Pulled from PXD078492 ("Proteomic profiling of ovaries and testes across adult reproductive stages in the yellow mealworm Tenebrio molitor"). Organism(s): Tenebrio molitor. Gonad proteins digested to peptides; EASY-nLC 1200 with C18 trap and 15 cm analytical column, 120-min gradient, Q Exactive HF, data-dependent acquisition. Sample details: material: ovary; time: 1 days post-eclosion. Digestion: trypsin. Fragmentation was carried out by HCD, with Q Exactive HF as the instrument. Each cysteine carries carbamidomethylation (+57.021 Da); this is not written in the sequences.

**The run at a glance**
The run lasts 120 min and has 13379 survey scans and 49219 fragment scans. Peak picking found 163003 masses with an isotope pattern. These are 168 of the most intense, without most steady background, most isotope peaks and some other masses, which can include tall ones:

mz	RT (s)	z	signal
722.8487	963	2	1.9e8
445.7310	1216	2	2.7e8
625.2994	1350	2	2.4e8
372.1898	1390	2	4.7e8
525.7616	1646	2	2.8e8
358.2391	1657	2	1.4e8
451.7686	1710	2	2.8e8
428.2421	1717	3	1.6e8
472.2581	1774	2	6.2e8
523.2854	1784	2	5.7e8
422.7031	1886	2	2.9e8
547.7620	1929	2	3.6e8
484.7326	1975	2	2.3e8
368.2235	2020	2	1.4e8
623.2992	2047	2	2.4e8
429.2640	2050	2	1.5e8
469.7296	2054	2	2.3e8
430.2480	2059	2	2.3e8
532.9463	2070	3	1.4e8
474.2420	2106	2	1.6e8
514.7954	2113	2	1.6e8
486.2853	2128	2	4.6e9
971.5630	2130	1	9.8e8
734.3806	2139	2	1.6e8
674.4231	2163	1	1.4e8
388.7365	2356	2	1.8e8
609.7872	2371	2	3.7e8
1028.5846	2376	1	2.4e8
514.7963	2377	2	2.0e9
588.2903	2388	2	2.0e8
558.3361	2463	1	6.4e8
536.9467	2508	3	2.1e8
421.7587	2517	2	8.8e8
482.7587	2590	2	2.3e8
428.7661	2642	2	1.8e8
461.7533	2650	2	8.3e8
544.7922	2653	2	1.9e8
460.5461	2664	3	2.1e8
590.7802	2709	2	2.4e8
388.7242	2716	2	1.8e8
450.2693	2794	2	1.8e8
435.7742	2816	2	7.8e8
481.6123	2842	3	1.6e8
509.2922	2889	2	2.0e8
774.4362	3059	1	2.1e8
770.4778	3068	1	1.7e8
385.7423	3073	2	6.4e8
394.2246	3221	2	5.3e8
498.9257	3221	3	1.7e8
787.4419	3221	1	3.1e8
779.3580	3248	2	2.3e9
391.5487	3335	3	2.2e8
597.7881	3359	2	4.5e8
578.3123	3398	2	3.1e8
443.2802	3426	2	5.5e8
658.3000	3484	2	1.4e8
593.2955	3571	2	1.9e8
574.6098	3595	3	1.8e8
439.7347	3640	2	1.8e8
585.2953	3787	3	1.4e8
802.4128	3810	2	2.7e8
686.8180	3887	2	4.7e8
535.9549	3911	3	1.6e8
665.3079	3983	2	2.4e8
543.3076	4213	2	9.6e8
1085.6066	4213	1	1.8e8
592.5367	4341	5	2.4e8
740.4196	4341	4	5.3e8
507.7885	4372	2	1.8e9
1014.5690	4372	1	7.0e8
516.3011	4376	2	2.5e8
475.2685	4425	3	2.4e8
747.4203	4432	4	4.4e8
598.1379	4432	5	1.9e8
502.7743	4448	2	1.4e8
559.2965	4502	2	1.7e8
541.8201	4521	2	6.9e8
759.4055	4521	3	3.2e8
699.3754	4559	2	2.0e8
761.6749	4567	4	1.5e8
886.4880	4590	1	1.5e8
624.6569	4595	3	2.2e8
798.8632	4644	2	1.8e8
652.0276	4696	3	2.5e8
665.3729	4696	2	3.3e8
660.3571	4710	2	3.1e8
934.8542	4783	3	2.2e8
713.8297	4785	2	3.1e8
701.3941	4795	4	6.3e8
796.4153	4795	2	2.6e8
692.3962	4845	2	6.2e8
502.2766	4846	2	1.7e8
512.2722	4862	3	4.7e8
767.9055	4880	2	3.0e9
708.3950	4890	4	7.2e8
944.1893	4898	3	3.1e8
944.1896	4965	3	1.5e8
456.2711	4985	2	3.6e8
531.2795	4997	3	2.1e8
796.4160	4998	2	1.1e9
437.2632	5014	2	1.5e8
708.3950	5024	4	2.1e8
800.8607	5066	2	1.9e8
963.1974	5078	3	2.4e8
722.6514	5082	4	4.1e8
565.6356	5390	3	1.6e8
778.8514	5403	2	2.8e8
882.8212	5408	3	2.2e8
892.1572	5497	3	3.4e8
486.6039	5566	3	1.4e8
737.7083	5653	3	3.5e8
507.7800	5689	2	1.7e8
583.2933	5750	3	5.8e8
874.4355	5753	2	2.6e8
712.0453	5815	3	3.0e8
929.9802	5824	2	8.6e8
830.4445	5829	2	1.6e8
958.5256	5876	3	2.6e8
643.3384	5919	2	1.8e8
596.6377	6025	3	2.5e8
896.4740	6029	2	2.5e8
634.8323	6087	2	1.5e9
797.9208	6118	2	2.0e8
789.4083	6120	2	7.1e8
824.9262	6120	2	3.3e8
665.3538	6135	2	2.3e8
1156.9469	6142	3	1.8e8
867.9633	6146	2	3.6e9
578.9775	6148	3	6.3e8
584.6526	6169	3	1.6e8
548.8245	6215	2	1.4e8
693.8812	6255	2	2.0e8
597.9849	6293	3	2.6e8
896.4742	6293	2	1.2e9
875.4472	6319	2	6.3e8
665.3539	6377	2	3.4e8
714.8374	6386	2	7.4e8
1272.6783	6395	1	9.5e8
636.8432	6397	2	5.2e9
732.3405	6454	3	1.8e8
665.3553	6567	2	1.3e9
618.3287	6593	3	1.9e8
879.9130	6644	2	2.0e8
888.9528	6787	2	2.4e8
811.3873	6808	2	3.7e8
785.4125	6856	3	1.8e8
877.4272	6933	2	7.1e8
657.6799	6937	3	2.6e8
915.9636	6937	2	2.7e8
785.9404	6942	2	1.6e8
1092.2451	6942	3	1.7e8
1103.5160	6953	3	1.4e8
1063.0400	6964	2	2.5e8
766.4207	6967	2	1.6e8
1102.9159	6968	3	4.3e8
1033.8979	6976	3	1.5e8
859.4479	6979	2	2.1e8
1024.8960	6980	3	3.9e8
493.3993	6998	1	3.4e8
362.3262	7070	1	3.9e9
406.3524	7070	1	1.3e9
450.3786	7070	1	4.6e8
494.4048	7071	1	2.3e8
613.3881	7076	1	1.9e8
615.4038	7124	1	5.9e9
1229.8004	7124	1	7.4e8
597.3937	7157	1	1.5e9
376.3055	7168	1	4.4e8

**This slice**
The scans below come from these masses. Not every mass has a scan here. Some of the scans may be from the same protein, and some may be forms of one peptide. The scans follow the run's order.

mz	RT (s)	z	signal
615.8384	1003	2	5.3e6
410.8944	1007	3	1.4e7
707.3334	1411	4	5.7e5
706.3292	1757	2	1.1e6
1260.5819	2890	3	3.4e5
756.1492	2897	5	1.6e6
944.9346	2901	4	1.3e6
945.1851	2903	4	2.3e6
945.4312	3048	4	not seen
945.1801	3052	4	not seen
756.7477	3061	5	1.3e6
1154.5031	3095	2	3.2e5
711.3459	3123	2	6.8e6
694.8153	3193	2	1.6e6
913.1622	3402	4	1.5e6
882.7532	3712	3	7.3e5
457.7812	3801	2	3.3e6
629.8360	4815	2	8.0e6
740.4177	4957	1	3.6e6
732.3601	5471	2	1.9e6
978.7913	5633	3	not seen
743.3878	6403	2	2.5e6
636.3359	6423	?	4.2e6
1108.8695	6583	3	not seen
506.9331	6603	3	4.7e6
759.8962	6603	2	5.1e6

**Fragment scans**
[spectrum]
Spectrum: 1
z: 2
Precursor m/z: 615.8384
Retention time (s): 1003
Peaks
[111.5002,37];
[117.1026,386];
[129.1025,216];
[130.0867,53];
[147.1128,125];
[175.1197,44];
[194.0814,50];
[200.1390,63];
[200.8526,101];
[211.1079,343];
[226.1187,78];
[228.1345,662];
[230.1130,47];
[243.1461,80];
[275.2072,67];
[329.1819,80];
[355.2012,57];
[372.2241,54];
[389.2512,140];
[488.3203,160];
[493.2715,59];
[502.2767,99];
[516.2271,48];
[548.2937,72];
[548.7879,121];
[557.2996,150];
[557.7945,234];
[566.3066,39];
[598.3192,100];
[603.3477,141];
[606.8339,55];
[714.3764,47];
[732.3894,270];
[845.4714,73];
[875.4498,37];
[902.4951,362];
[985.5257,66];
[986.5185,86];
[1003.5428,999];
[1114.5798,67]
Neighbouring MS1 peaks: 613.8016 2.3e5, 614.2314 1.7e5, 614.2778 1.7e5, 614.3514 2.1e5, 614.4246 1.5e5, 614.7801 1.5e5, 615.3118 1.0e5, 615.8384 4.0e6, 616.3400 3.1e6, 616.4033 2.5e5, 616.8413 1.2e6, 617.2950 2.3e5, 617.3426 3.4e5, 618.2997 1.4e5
Possible identities:
1) VQTGIEDVNKK: very strong
Assignments: 129.1025 -> y1-H2O, 130.0867 -> y1-NH3, 147.1128 -> y1, 200.1390 -> a2, 211.1079 -> b2-NH3, 228.1345 -> b2, 230.1130 -> QT internal, 243.1461 -> NK internal, 275.2072 -> y2, 329.1819 -> b3, 372.2241 -> y3-NH3, 389.2512 -> y3, 488.3203 -> y4, 493.2715 -> y9-H2O++, 502.2767 -> y9++, 557.2996 -> y10-H2O++, 557.7945 -> y10-NH3++, 566.3066 -> y10++, 603.3477 -> y5, 606.8339 -> prec-H2O++, 714.3764 -> y6-H2O, 732.3894 -> y6, 845.4714 -> y7, 902.4951 -> y8, 985.5257 -> y9-H2O, 986.5185 -> y9-NH3, 1003.5428 -> y9, 1114.5798 -> y10-NH3

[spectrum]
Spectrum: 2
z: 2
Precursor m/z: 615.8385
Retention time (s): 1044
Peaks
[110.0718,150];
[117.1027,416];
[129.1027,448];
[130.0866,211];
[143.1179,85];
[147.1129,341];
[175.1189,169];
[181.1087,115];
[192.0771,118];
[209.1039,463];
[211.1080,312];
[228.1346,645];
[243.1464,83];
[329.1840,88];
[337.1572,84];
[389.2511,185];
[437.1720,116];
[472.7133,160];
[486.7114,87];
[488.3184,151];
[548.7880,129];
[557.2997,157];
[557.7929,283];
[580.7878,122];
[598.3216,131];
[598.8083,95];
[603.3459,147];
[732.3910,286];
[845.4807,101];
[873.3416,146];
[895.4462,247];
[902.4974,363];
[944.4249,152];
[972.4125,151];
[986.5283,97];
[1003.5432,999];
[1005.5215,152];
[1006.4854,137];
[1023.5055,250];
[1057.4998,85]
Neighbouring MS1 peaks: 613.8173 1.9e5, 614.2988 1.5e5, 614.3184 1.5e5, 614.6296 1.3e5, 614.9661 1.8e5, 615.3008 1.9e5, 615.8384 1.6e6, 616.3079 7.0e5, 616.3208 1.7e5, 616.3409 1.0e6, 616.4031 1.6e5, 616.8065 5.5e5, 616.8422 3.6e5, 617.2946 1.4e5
Same precursor as scan 1. The peaks in common include scan 1's y1, y3, y4, y5, y6, y7, y8 and y9.
Possible identities:
1) VQTGIEDVNKK: very strong
Assignments: 129.1027 -> y1-H2O, 130.0866 -> y1-NH3, 147.1129 -> y1, 211.1080 -> b2-NH3, 228.1346 -> b2, 243.1464 -> NK internal, 329.1840 -> b3, 389.2511 -> y3, 488.3184 -> y4, 557.2997 -> y10-H2O++, 557.7929 -> y10-NH3++, 603.3459 -> y5, 732.3910 -> y6, 845.4807 -> y7, 902.4974 -> y8, 986.5283 -> y9-NH3, 1003.5432 -> y9

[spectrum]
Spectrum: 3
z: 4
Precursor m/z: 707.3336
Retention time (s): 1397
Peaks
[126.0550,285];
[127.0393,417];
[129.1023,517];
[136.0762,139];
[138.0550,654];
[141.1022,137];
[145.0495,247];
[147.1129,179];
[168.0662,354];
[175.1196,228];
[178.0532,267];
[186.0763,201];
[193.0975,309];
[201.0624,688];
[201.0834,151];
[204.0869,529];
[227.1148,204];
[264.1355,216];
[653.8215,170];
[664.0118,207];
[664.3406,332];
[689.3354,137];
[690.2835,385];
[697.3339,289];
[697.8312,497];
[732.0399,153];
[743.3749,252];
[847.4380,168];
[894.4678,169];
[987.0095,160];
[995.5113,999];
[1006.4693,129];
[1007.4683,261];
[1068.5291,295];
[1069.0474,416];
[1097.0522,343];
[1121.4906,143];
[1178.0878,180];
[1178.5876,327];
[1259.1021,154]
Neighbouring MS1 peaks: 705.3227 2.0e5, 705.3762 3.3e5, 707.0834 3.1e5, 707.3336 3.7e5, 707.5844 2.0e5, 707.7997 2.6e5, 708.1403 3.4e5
Possible identities: no peptide assigned

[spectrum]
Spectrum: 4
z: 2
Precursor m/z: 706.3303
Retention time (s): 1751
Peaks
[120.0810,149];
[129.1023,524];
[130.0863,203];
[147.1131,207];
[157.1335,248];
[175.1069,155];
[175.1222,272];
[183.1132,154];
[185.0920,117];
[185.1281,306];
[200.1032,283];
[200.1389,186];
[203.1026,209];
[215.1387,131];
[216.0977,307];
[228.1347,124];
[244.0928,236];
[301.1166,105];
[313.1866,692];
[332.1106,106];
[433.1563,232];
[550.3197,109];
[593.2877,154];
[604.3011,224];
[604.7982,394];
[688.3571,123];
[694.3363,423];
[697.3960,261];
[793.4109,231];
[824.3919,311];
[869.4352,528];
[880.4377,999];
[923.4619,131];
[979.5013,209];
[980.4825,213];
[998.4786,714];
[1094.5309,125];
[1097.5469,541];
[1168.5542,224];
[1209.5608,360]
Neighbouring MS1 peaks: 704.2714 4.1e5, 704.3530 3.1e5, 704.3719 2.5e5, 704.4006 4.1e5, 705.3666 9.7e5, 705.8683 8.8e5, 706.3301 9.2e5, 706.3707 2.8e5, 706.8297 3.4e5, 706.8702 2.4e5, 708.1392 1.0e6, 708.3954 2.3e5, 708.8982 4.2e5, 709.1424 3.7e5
Possible identities:
1) TTDDVSVTTESTR: very strong
Assignments: 175.1069 -> a2, 185.0920 -> b2-H2O, 203.1026 -> b2, 332.1106 -> TDD internal, 433.1563 -> b4, 593.2877 -> y5, 694.3363 -> y6, 793.4109 -> y7, 880.4377 -> y8, 979.5013 -> y9, 1094.5309 -> y10, 1209.5608 -> y11

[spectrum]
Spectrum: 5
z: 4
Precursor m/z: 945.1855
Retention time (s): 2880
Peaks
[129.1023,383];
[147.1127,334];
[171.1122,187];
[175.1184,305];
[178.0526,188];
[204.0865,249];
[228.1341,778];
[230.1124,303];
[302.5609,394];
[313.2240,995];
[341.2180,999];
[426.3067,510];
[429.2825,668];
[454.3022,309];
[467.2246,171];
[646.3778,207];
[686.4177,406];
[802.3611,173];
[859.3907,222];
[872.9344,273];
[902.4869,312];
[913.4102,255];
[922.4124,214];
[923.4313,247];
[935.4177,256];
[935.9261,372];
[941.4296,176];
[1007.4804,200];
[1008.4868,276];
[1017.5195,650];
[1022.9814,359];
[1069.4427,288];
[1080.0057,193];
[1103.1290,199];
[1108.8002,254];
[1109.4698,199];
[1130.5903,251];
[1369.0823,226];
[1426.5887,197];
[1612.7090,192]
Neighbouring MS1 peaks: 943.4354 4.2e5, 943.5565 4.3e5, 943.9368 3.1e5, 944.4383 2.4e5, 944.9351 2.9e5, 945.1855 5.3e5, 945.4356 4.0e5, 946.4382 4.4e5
Possible identities:
1) LGGLITQNQDSSCDENGQDEKNNEIDTDEKPGKK with an M+1 precursor: strong
Assignments: 129.1023 -> y1-H2O, 147.1127 -> y1, 171.1122 -> b2, 228.1341 -> b3, 230.1124 -> TQ internal, 313.2240 -> a4, 341.2180 -> b4, 426.3067 -> a5, 429.2825 -> y4, 454.3022 -> b5, 686.4177 -> y6, 872.9344 -> y15++, 902.4869 -> y8, 1017.5195 -> y9, 1022.9814 -> y18++, 1080.0057 -> y19++, 1130.5903 -> y10, 1369.0823 -> y24++, 1426.5887 -> y25++

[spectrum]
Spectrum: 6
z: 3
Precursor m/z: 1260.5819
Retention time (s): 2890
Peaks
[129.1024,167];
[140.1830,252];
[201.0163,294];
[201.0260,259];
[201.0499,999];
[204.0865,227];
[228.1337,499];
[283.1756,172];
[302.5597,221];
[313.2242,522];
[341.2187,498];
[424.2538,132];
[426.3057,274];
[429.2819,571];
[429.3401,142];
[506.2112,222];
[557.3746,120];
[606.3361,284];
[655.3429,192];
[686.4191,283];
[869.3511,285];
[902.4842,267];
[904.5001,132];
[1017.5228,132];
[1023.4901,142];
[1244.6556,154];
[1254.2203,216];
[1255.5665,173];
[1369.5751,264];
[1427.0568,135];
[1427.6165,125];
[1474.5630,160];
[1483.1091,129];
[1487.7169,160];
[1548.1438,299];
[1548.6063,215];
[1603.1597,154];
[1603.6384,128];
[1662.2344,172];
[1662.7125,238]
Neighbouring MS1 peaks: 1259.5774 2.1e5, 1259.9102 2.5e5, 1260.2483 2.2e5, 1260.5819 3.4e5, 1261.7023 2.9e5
Possible identities:
1) LGGLITQNQDSSCDEN[Deamidated]GQDEKNNEIDTDEKPGKK with an M+2 precursor: weak
2) LGGLITQNQDSSCDENGQDEKNNEIDTDEKPGKK with an M+3 precursor: very weak
3) LGGLITQNQDSSCDENGQ[Deamidated]DEKNNEIDTDEKPGKK with an M+2 precursor: very weak
4) LGGLITQNQDSSCDENGQDEKN[Deamidated]NEIDTDEKPGKK with an M+2 precursor: very weak
Deamidation and a 13C precursor both add about 1 Da.
Assignments (top candidate): 129.1024 -> y1-H2O, 228.1337 -> b3, 283.1756 -> KPG internal, 313.2242 -> a4, 341.2187 -> b4, 429.2819 -> y4, 557.3746 -> y5, 686.4191 -> y6, 902.4842 -> y8, 1017.5228 -> y9, 1023.4901 -> b10-NH3, 1254.2203 -> prec-NH3+++, 1369.5751 -> y24++, 1487.7169 -> y13, 1548.1438 -> y27++, 1603.1597 -> y28-H2O++, 1603.6384 -> y28-NH3++, 1662.7125 -> y29++

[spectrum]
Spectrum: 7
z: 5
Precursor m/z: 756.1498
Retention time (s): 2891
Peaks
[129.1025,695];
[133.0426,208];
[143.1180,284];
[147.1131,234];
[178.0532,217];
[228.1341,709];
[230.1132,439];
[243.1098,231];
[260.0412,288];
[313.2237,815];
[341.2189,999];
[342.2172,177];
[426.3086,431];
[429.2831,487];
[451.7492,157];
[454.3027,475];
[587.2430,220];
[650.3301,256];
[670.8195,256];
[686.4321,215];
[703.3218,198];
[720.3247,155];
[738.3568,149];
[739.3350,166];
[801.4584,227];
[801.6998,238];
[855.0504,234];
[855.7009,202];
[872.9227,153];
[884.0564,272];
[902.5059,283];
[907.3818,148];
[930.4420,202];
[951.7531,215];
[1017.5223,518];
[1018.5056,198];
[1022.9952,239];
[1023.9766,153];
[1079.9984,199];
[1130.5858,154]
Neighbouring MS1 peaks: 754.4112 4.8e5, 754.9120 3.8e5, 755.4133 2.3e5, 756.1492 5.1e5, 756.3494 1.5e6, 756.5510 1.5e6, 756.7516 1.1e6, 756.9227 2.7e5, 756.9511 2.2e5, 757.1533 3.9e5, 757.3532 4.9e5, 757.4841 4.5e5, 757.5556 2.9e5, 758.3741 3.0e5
Possible identities:
1) LGGLITQNQDSSCDENGQDEKNNEIDTDEKPGKK: very strong
Assignments: 129.1025 -> y1-H2O, 133.0426 -> C(cam) immonium, 143.1180 -> a2, 147.1131 -> y1, 228.1341 -> b3, 230.1132 -> TQ internal, 243.1098 -> QN internal, 313.2237 -> a4, 341.2189 -> b4, 426.3086 -> a5, 429.2831 -> y4, 451.7492 -> y8++, 454.3027 -> b5, 686.4321 -> y6, 801.4584 -> y7, 801.6998 -> y21+++, 855.0504 -> y22+++, 872.9227 -> y15++, 884.0564 -> y23+++, 902.5059 -> y8, 930.4420 -> y16++, 1017.5223 -> y9, 1022.9952 -> y18++, 1079.9984 -> y19++, 1130.5858 -> y10

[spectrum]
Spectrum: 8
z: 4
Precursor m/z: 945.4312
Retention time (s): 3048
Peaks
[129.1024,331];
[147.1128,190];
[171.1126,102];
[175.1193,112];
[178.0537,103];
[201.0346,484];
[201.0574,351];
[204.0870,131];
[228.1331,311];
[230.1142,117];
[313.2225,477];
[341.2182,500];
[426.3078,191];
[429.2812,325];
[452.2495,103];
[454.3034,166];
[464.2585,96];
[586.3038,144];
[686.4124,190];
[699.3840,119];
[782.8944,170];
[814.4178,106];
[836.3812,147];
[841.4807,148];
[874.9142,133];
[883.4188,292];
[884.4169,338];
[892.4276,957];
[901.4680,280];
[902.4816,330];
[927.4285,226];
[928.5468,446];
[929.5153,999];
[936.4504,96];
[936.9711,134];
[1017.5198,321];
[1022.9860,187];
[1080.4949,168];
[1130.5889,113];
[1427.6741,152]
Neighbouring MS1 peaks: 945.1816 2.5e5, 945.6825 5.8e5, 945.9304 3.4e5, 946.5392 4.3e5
Possible identities:
1) LGGLITQNQDSSCDEN[Deamidated]GQDEKNNEIDTDEKPGKK with an M+1 precursor: moderate
Assignments: 129.1024 -> y1-H2O, 147.1128 -> y1, 171.1126 -> b2, 228.1331 -> b3, 313.2225 -> a4, 341.2182 -> b4, 426.3078 -> a5, 429.2812 -> y4, 454.3034 -> b5, 686.4124 -> y6, 902.4816 -> y8, 1017.5198 -> y9, 1022.9860 -> y18++, 1080.4949 -> y19++, 1130.5889 -> y10

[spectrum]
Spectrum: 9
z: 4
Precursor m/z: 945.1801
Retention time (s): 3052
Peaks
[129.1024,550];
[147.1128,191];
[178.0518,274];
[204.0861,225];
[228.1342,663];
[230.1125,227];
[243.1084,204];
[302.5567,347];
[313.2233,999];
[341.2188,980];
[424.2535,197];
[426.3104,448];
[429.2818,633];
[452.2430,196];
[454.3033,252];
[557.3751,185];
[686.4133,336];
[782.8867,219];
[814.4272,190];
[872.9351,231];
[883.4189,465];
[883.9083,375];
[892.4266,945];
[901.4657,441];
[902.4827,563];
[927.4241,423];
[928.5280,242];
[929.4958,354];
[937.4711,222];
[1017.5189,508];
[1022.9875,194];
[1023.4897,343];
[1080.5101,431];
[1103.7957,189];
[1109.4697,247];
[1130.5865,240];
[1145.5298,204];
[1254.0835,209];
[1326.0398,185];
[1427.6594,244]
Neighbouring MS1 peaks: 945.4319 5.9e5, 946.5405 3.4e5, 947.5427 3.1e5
Compared with scan 7, the neutral mass is about 0.98 Da heavier. Recurring here: scan 7's b4, b5, y1, y4, y9, y10, y15++ and y18++. Shifted by that mass, divided by the ion's charge: that scan's y19++ to 1080.5101.
Possible identities:
1) LGGLITQNQDSSCDEN[Deamidated]GQDEKNNEIDTDEKPGKK: moderate
Assignments: 129.1024 -> y1-H2O, 147.1128 -> y1, 228.1342 -> b3, 313.2233 -> a4, 341.2188 -> b4, 429.2818 -> y4, 454.3033 -> b5, 557.3751 -> y5, 686.4133 -> y6, 872.9351 -> y15++, 902.4827 -> y8, 1017.5189 -> y9, 1022.9875 -> y18++, 1023.4897 -> y18++ M+1, 1080.5101 -> y19++, 1130.5865 -> y10

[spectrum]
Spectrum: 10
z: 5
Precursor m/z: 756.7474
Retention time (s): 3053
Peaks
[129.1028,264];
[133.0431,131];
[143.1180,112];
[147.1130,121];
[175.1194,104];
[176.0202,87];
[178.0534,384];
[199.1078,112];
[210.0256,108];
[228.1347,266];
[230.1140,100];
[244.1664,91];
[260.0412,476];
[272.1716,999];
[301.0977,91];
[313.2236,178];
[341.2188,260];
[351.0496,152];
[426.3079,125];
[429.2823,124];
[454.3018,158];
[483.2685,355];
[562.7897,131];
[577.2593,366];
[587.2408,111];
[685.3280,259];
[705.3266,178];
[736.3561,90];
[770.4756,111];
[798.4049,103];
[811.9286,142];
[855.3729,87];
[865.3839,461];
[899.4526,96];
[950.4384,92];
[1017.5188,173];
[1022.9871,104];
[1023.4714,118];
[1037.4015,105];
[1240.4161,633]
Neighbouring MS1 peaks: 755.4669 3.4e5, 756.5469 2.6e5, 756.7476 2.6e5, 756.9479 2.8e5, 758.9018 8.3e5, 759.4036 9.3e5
Possible identities:
1) LGGLITQNQDSSCDEN[Deamidated]GQDEKNNEIDTDEKPGKK with an M+2 precursor: weak
2) LGGLITQN[Deamidated]QDSSCDENGQDEKNNEIDTDEKPGKK with an M+2 precursor: very weak
Assignments (top candidate): 129.1028 -> y1-H2O, 133.0431 -> C(cam) immonium, 143.1180 -> a2, 147.1130 -> y1, 228.1347 -> b3, 313.2236 -> a4, 341.2188 -> b4, 426.3079 -> a5, 429.2823 -> y4, 454.3018 -> b5, 855.3729 -> y22+++, 1017.5188 -> y9, 1022.9871 -> y18++

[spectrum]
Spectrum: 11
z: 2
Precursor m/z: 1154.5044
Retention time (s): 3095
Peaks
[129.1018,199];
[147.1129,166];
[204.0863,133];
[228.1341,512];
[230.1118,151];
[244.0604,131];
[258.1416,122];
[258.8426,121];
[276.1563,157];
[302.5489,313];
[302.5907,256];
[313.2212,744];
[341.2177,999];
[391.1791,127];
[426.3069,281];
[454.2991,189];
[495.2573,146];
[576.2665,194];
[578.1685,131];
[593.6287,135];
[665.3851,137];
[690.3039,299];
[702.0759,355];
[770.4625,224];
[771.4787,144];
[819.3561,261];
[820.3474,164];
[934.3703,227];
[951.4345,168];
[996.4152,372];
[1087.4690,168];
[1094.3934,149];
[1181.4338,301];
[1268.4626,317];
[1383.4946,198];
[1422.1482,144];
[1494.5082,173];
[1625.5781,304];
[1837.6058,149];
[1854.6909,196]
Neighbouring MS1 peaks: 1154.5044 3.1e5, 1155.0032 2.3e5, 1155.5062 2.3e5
Against scan 7, this peptide measures about 1468.72 Da lighter. Recurring here: that scan's b3, b4, b5 and y1.
Possible identities:
1) LGGLITQNQDSSCDENGQDEK: very strong
Assignments: 129.1018 -> y1-H2O, 147.1129 -> y1, 228.1341 -> b3, 230.1118 -> TQ internal, 258.1416 -> y2-H2O, 276.1563 -> y2, 313.2212 -> a4, 341.2177 -> b4, 391.1791 -> y3, 426.3069 -> a5, 454.2991 -> b5, 576.2665 -> y5, 665.3851 -> b7-H2O, 690.3039 -> y6, 819.3561 -> y7, 934.3703 -> y8, 1094.3934 -> y9, 1181.4338 -> y10, 1268.4626 -> y11, 1383.4946 -> y12, 1494.5082 -> y13-NH3, 1625.5781 -> y14, 1854.6909 -> y16

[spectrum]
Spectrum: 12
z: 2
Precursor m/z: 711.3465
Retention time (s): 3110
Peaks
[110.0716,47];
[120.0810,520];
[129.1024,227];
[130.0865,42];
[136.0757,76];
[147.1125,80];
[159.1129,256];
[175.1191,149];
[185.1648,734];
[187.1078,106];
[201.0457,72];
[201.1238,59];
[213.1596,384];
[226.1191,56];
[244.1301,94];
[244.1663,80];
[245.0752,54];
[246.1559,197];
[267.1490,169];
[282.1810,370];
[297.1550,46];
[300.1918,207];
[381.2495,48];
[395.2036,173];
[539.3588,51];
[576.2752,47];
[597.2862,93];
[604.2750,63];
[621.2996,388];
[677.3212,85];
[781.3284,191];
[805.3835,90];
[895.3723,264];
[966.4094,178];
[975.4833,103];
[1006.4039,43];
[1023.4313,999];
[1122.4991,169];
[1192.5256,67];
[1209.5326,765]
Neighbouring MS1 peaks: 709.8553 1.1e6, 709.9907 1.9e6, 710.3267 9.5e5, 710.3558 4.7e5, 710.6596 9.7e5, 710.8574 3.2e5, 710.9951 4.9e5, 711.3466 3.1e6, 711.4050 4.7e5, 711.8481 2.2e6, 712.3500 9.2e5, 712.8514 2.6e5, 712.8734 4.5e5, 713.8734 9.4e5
Possible identities:
1) VISVGANCPEGYR: very strong
Assignments: 136.0757 -> Y immonium, 159.1129 -> SV-CO internal, 175.1191 -> y1, 185.1648 -> a2, 187.1078 -> SV internal, 201.1238 -> IS internal, 213.1596 -> b2, 226.1191 -> SVG-H2O internal, 244.1301 -> SVG internal, 282.1810 -> b3-H2O, 300.1918 -> b3, 381.2495 -> b4-H2O, 395.2036 -> y3, 604.2750 -> y5-NH3, 621.2996 -> y5, 781.3284 -> y6, 895.3723 -> y7, 966.4094 -> y8, 1006.4039 -> y9-NH3, 1023.4313 -> y9, 1122.4991 -> y10, 1209.5326 -> y11

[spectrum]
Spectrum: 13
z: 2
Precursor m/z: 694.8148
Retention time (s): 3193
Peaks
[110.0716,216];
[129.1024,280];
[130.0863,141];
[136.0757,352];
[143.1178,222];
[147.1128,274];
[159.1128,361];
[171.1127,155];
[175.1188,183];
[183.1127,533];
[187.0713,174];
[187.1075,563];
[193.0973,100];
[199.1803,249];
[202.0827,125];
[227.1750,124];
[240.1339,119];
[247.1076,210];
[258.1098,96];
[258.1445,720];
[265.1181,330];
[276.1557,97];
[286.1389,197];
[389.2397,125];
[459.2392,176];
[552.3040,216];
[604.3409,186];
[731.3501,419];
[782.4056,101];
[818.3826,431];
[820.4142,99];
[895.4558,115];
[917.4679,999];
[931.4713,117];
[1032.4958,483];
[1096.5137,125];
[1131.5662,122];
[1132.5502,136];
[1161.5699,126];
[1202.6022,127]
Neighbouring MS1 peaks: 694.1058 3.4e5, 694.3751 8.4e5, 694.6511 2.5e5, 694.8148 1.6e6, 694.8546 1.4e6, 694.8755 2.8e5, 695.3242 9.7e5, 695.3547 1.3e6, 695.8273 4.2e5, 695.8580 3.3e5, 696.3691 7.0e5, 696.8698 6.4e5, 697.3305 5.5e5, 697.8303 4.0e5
Possible identities:
1) EYSNDEVYLEK: very strong
Assignments: 129.1024 -> y1-H2O, 130.0863 -> y1-NH3, 136.0757 -> Y immonium, 147.1128 -> y1, 258.1445 -> y2-H2O, 265.1181 -> a2, 276.1557 -> y2, 389.2397 -> y3, 552.3040 -> y4, 1096.5137 -> y9
Looks chimeric with: SVAVDPTDATAVSR, charge 2, m/z 694.85; its peaks: 175.1188 -> y1, 187.1075 -> b2, 604.3409 -> y6, 820.4142 -> y8, 917.4679 -> y9, 1032.4958 -> y10, 1131.5662 -> y11, 1202.6022 -> y12

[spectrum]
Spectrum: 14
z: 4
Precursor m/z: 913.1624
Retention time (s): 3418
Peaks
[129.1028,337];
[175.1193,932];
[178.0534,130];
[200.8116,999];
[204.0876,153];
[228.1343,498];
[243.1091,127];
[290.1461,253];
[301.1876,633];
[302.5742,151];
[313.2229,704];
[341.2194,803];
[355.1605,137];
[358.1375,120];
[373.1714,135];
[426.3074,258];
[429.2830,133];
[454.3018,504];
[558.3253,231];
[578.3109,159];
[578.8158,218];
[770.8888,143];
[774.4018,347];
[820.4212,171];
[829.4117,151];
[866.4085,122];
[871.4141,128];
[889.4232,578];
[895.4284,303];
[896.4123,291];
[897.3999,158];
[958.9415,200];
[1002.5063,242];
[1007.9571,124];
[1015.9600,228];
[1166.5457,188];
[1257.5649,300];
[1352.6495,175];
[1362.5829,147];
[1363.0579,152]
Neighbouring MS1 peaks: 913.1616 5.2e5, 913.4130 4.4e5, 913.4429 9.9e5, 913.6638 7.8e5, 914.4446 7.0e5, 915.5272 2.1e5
Possible identities:
1) LGGLITQNQDSSCDENGQDEKNNEIDTDEKPGK with an M+1 precursor: strong
Assignments: 129.1028 -> y1-H2O, 228.1343 -> b3, 243.1091 -> QN internal, 301.1876 -> y3, 313.2229 -> a4, 341.2194 -> b4, 355.1605 -> DEK-H2O internal, 358.1375 -> NQD internal, 373.1714 -> DEK internal, 426.3074 -> a5, 429.2830 -> y4, 454.3018 -> b5, 558.3253 -> y5, 774.4018 -> y7, 866.4085 -> y15++, 871.4141 -> y8-H2O, 889.4232 -> y8, 958.9415 -> y17++, 1002.5063 -> y9, 1015.9600 -> y18++, 1362.5829 -> y24++

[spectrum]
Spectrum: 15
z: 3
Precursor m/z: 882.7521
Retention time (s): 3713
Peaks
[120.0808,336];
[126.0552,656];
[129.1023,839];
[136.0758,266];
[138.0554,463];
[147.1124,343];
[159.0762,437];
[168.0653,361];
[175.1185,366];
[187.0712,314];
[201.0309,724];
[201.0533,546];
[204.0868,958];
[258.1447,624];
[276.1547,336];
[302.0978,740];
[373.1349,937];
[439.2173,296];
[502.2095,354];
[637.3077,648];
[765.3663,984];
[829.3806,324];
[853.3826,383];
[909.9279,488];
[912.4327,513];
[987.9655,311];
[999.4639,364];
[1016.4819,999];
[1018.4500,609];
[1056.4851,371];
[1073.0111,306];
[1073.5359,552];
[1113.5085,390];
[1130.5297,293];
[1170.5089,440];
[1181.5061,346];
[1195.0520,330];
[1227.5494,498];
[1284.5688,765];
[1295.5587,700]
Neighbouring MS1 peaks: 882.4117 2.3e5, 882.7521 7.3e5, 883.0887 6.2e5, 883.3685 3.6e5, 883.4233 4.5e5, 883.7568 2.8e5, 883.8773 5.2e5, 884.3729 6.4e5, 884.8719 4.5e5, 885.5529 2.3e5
Possible identities:
1) TGVEDLGGVLGGGKNEASDENKQDEK: strong
Assignments: 129.1023 -> y1-H2O, 147.1124 -> y1, 159.0762 -> b2, 258.1447 -> b3, 276.1547 -> y2, 373.1349 -> QDE internal, 502.2095 -> b5, 853.3826 -> y16++, 909.9279 -> y17++, 987.9655 -> y19++, 1016.4819 -> y20++, 1073.0111 -> y21++, 1130.5297 -> y22++, 1195.0520 -> y23++

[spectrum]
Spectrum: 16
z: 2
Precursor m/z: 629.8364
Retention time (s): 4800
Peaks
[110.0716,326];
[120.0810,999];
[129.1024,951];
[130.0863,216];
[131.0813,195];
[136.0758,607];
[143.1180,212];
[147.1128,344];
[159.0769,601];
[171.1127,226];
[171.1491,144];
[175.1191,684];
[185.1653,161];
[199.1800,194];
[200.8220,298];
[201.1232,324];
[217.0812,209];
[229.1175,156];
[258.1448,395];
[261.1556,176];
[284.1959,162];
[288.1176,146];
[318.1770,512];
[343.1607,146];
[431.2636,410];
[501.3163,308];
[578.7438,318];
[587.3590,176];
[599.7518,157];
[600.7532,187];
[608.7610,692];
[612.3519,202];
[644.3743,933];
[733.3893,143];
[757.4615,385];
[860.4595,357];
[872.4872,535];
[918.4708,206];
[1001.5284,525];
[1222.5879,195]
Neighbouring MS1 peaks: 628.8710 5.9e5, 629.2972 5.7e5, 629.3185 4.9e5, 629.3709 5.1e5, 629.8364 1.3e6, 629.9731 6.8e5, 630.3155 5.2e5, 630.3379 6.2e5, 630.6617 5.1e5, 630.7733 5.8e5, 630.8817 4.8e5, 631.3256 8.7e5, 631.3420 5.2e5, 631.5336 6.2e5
Relative to scan 15, this peptide measures about 1387.58 Da lighter. Shared peaks include scan 15's b2, b3 and y1.
Possible identities:
1) TGVEDLGGVLGGGK: very strong
Assignments: 129.1024 -> y1-H2O, 130.0863 -> y1-NH3, 131.0813 -> a2, 147.1128 -> y1, 159.0769 -> b2, 258.1448 -> b3, 261.1556 -> y3, 318.1770 -> y4, 343.1607 -> DLGG internal, 431.2636 -> y5, 587.3590 -> y7, 644.3743 -> y8, 757.4615 -> y9, 872.4872 -> y10, 1001.5284 -> y11

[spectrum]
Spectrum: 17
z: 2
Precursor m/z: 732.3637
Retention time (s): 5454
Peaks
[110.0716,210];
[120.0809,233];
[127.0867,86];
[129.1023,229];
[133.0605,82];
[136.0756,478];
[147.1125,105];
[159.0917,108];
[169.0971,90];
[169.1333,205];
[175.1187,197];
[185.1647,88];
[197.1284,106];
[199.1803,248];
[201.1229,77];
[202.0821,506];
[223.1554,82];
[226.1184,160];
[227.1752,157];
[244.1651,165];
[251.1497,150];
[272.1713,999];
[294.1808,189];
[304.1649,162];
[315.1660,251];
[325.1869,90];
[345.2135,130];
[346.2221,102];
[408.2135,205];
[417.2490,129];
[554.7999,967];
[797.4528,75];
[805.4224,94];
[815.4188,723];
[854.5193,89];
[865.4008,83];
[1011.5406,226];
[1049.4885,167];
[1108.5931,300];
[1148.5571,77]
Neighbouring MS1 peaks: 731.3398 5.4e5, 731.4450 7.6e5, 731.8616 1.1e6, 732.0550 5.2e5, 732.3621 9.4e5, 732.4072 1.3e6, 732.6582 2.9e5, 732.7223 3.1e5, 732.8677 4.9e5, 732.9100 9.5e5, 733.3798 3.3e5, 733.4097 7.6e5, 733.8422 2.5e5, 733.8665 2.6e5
Possible identities:
1) SNLVDEGFLTDPR with an M+1 precursor: very strong
Assignments: 120.0809 -> F immonium, 175.1187 -> y1, 202.0821 -> b2, 272.1713 -> y2, 315.1660 -> b3, 805.4224 -> y7, 1049.4885 -> y9, 1148.5571 -> y10

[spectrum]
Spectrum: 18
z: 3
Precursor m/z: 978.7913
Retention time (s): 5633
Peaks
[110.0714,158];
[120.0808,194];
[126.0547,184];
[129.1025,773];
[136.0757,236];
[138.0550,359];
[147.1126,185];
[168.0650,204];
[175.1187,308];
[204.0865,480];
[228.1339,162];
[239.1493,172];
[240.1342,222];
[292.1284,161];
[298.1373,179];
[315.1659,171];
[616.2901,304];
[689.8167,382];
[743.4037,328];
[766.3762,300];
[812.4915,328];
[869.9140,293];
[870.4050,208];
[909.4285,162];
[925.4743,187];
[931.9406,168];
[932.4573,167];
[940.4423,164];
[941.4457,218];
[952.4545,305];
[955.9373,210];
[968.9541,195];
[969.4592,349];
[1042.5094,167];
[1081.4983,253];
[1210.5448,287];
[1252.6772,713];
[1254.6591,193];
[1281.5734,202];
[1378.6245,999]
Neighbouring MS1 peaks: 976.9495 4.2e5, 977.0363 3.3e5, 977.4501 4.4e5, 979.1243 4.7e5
Possible identities:
1) ADKTEAPKDEVAETAPAEEWSEDFIR: strong
Assignments: 120.0808 -> F immonium, 175.1187 -> y1, 240.1342 -> APA internal, 298.1373 -> b3-NH3, 315.1659 -> b3, 616.2901 -> b6, 689.8167 -> y11++, 766.3762 -> y6, 952.4545 -> y7, 1081.4983 -> y8, 1210.5448 -> y9, 1281.5734 -> y10, 1378.6245 -> y11

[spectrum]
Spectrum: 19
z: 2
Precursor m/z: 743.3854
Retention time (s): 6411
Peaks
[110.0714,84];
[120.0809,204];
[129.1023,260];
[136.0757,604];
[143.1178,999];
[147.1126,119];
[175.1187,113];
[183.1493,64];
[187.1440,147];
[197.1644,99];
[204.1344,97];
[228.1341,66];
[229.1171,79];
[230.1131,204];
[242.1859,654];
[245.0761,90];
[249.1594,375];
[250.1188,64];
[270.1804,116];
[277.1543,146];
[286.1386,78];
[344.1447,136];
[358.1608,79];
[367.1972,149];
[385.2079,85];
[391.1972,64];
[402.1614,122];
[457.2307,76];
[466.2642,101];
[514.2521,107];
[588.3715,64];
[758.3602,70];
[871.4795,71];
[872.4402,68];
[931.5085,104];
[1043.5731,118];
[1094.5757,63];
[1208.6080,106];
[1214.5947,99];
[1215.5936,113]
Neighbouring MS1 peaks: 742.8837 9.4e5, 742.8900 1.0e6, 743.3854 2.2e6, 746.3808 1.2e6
Possible identities:
1) YLNYDEVTNLLK with an M+1 precursor: strong
Assignments: 129.1023 -> y1-H2O, 136.0757 -> Y immonium, 147.1126 -> y1, 242.1859 -> y2-H2O, 249.1594 -> a2, 277.1543 -> b2, 344.1447 -> DEV internal, 391.1972 -> b3, 588.3715 -> y5, 931.5085 -> y8, 1094.5757 -> y9, 1208.6080 -> y10

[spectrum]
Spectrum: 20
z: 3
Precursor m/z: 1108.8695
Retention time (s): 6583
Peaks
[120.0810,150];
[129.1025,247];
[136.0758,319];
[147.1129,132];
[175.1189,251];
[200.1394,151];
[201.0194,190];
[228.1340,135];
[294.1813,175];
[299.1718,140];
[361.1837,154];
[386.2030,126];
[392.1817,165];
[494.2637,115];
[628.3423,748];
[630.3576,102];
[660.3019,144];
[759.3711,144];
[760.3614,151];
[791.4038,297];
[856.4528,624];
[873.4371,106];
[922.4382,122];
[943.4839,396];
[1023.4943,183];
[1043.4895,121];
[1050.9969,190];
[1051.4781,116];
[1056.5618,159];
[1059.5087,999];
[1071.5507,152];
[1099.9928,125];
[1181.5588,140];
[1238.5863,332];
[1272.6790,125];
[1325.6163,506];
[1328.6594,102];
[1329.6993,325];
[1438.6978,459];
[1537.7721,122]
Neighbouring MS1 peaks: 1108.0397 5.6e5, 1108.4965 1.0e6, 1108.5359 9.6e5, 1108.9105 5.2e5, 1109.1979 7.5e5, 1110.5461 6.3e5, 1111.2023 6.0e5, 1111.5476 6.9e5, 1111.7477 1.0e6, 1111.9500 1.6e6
Possible identities:
1) QAAAQFESNLSNFLGTNSDGSQLSPEQVQQK with an M+1 precursor: weak
Assignments: 120.0810 -> F immonium, 129.1025 -> y1-H2O, 147.1129 -> y1, 386.2030 -> y3-NH3, 630.3576 -> y5, 856.4528 -> y7, 943.4839 -> y8, 1023.4943 -> y19-NH3++, 1056.5618 -> y9

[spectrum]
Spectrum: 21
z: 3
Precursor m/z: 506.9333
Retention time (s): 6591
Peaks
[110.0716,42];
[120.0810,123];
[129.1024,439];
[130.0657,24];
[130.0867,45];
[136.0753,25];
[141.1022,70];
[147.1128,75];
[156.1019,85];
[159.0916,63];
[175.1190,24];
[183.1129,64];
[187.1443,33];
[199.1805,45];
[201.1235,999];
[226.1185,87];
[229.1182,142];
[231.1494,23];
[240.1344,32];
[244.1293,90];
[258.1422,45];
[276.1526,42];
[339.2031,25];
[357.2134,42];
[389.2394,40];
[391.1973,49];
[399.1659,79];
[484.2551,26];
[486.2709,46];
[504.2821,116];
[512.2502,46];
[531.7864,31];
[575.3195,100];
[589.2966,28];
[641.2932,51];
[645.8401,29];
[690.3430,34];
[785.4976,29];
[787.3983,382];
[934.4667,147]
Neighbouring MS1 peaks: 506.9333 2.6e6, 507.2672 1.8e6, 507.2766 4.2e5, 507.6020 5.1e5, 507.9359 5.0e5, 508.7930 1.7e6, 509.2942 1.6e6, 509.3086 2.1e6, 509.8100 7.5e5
Possible identities:
1) DILDKFPDWLEK: very strong
Assignments: 120.0810 -> F immonium, 129.1024 -> y1-H2O, 130.0657 -> y2-NH3++, 130.0867 -> y1-NH3, 147.1128 -> y1, 159.0916 -> W immonium, 201.1235 -> a2, 229.1182 -> b2, 244.1293 -> DK internal, 258.1422 -> y2-H2O, 276.1526 -> y2, 357.2134 -> LDK internal, 389.2394 -> y3, 391.1973 -> DKF internal, 399.1659 -> PDW internal, 504.2821 -> LDKF internal, 512.2502 -> PDWL internal, 531.7864 -> y8++, 575.3195 -> y4, 589.2966 -> y9++, 641.2932 -> PDWLE internal, 645.8401 -> y10++, 690.3430 -> y5, 787.3983 -> y6, 934.4667 -> y7

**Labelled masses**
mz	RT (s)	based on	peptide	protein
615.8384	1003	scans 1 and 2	VQTGIEDVNKK	Alpha-glucosidase (A0A8J6H7U9)
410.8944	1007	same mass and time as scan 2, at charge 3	VQTGIEDVNKK	Alpha-glucosidase (A0A8J6H7U9)
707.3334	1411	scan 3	unlabelled	-
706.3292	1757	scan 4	TTDDVSVTTESTR	Alpha-glucosidase (A0A8J6H7U9)
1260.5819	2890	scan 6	LGGLITQNQDSSCDEN[Deamidated]GQDEKNNEIDTDEKPGKK with an M+2 precursor (only a guess)	Alpha-glucosidase (A0A8J6H7U9), if the peptide is right
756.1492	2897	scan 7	LGGLITQNQDSSCDENGQDEKNNEIDTDEKPGKK	Alpha-glucosidase (A0A8J6H7U9)
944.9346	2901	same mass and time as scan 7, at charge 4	LGGLITQNQDSSCDENGQDEKNNEIDTDEKPGKK	Alpha-glucosidase (A0A8J6H7U9)
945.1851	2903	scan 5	LGGLITQNQDSSCDENGQDEKNNEIDTDEKPGKK with an M+1 precursor	Alpha-glucosidase (A0A8J6H7U9)
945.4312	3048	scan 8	LGGLITQNQDSSCDEN[Deamidated]GQDEKNNEIDTDEKPGKK with an M+1 precursor (uncertain)	Alpha-glucosidase (A0A8J6H7U9), if the peptide is right
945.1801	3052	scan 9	LGGLITQNQDSSCDEN[Deamidated]GQDEKNNEIDTDEKPGKK (uncertain)	Alpha-glucosidase (A0A8J6H7U9), if the peptide is right
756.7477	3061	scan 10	LGGLITQNQDSSCDEN[Deamidated]GQDEKNNEIDTDEKPGKK with an M+2 precursor (only a guess)	Alpha-glucosidase (A0A8J6H7U9), if the peptide is right
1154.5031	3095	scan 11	LGGLITQNQDSSCDENGQDEK	Alpha-glucosidase (A0A8J6H7U9)
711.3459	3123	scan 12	VISVGANCPEGYR	Alpha-glucosidase (A0A8J6H7U9)
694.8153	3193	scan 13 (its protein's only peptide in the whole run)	EYSNDEVYLEK	ubiquitinyl hydrolase 1 (A0A8J6L9E0) (rests on one peptide)
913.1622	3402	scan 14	LGGLITQNQDSSCDENGQDEKNNEIDTDEKPGK with an M+1 precursor	Alpha-glucosidase (A0A8J6H7U9)
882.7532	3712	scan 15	TGVEDLGGVLGGGKNEASDENKQDEK	Alpha-glucosidase (A0A8J6H7U9)
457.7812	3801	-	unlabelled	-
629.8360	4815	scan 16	TGVEDLGGVLGGGK	Alpha-glucosidase (A0A8J6H7U9)
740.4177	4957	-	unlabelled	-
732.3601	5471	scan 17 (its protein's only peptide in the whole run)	SNLVDEGFLTDPR with an M+1 precursor	Peptidase M14 domain-containing protein (A0A8J6LKC2) (rests on one peptide)
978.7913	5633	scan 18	ADKTEAPKDEVAETAPAEEWSEDFIR	Peroxin-19 (A0A8J6HMT7)
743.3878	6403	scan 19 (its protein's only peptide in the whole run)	YLNYDEVTNLLK with an M+1 precursor	Peptidase M14 domain-containing protein (A0A8J6LKC2) (rests on one peptide)
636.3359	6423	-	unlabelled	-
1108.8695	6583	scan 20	QAAAQFESNLSNFLGTNSDGSQLSPEQVQQK with an M+1 precursor (uncertain)	Peroxin-19 (A0A8J6HMT7), if the peptide is right
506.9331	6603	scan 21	DILDKFPDWLEK	Peroxin-19 (A0A8J6HMT7)
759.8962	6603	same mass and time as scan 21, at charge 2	DILDKFPDWLEK	Peroxin-19 (A0A8J6HMT7)

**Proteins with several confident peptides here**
- Scans 1, 2, 4, 5, 7, 11, 12, 14, 15 and 16: 8 peptides of Alpha-glucosidase (GEV33_013334, A0A8J6H7U9). These scans cover residues 3308-3341, 3357-3369, 3378-3390, 3393-3403 and 3406-3431 of its 3843 residues. Scans 6, 8, 9 and 10 may belong here too.
- Scans 17 and 19: 2 peptides of Peptidase M14 domain-containing protein (GEV33_006248, A0A8J6LKC2). These scans cover residues 22-46 of its 889 residues.
- Scans 18 and 21: 2 peptides of Peroxin-19 (GEV33_005277, A0A8J6HMT7). These scans cover residues 37-62 and 180-191 of its 278 residues. Scan 20 may belong here too.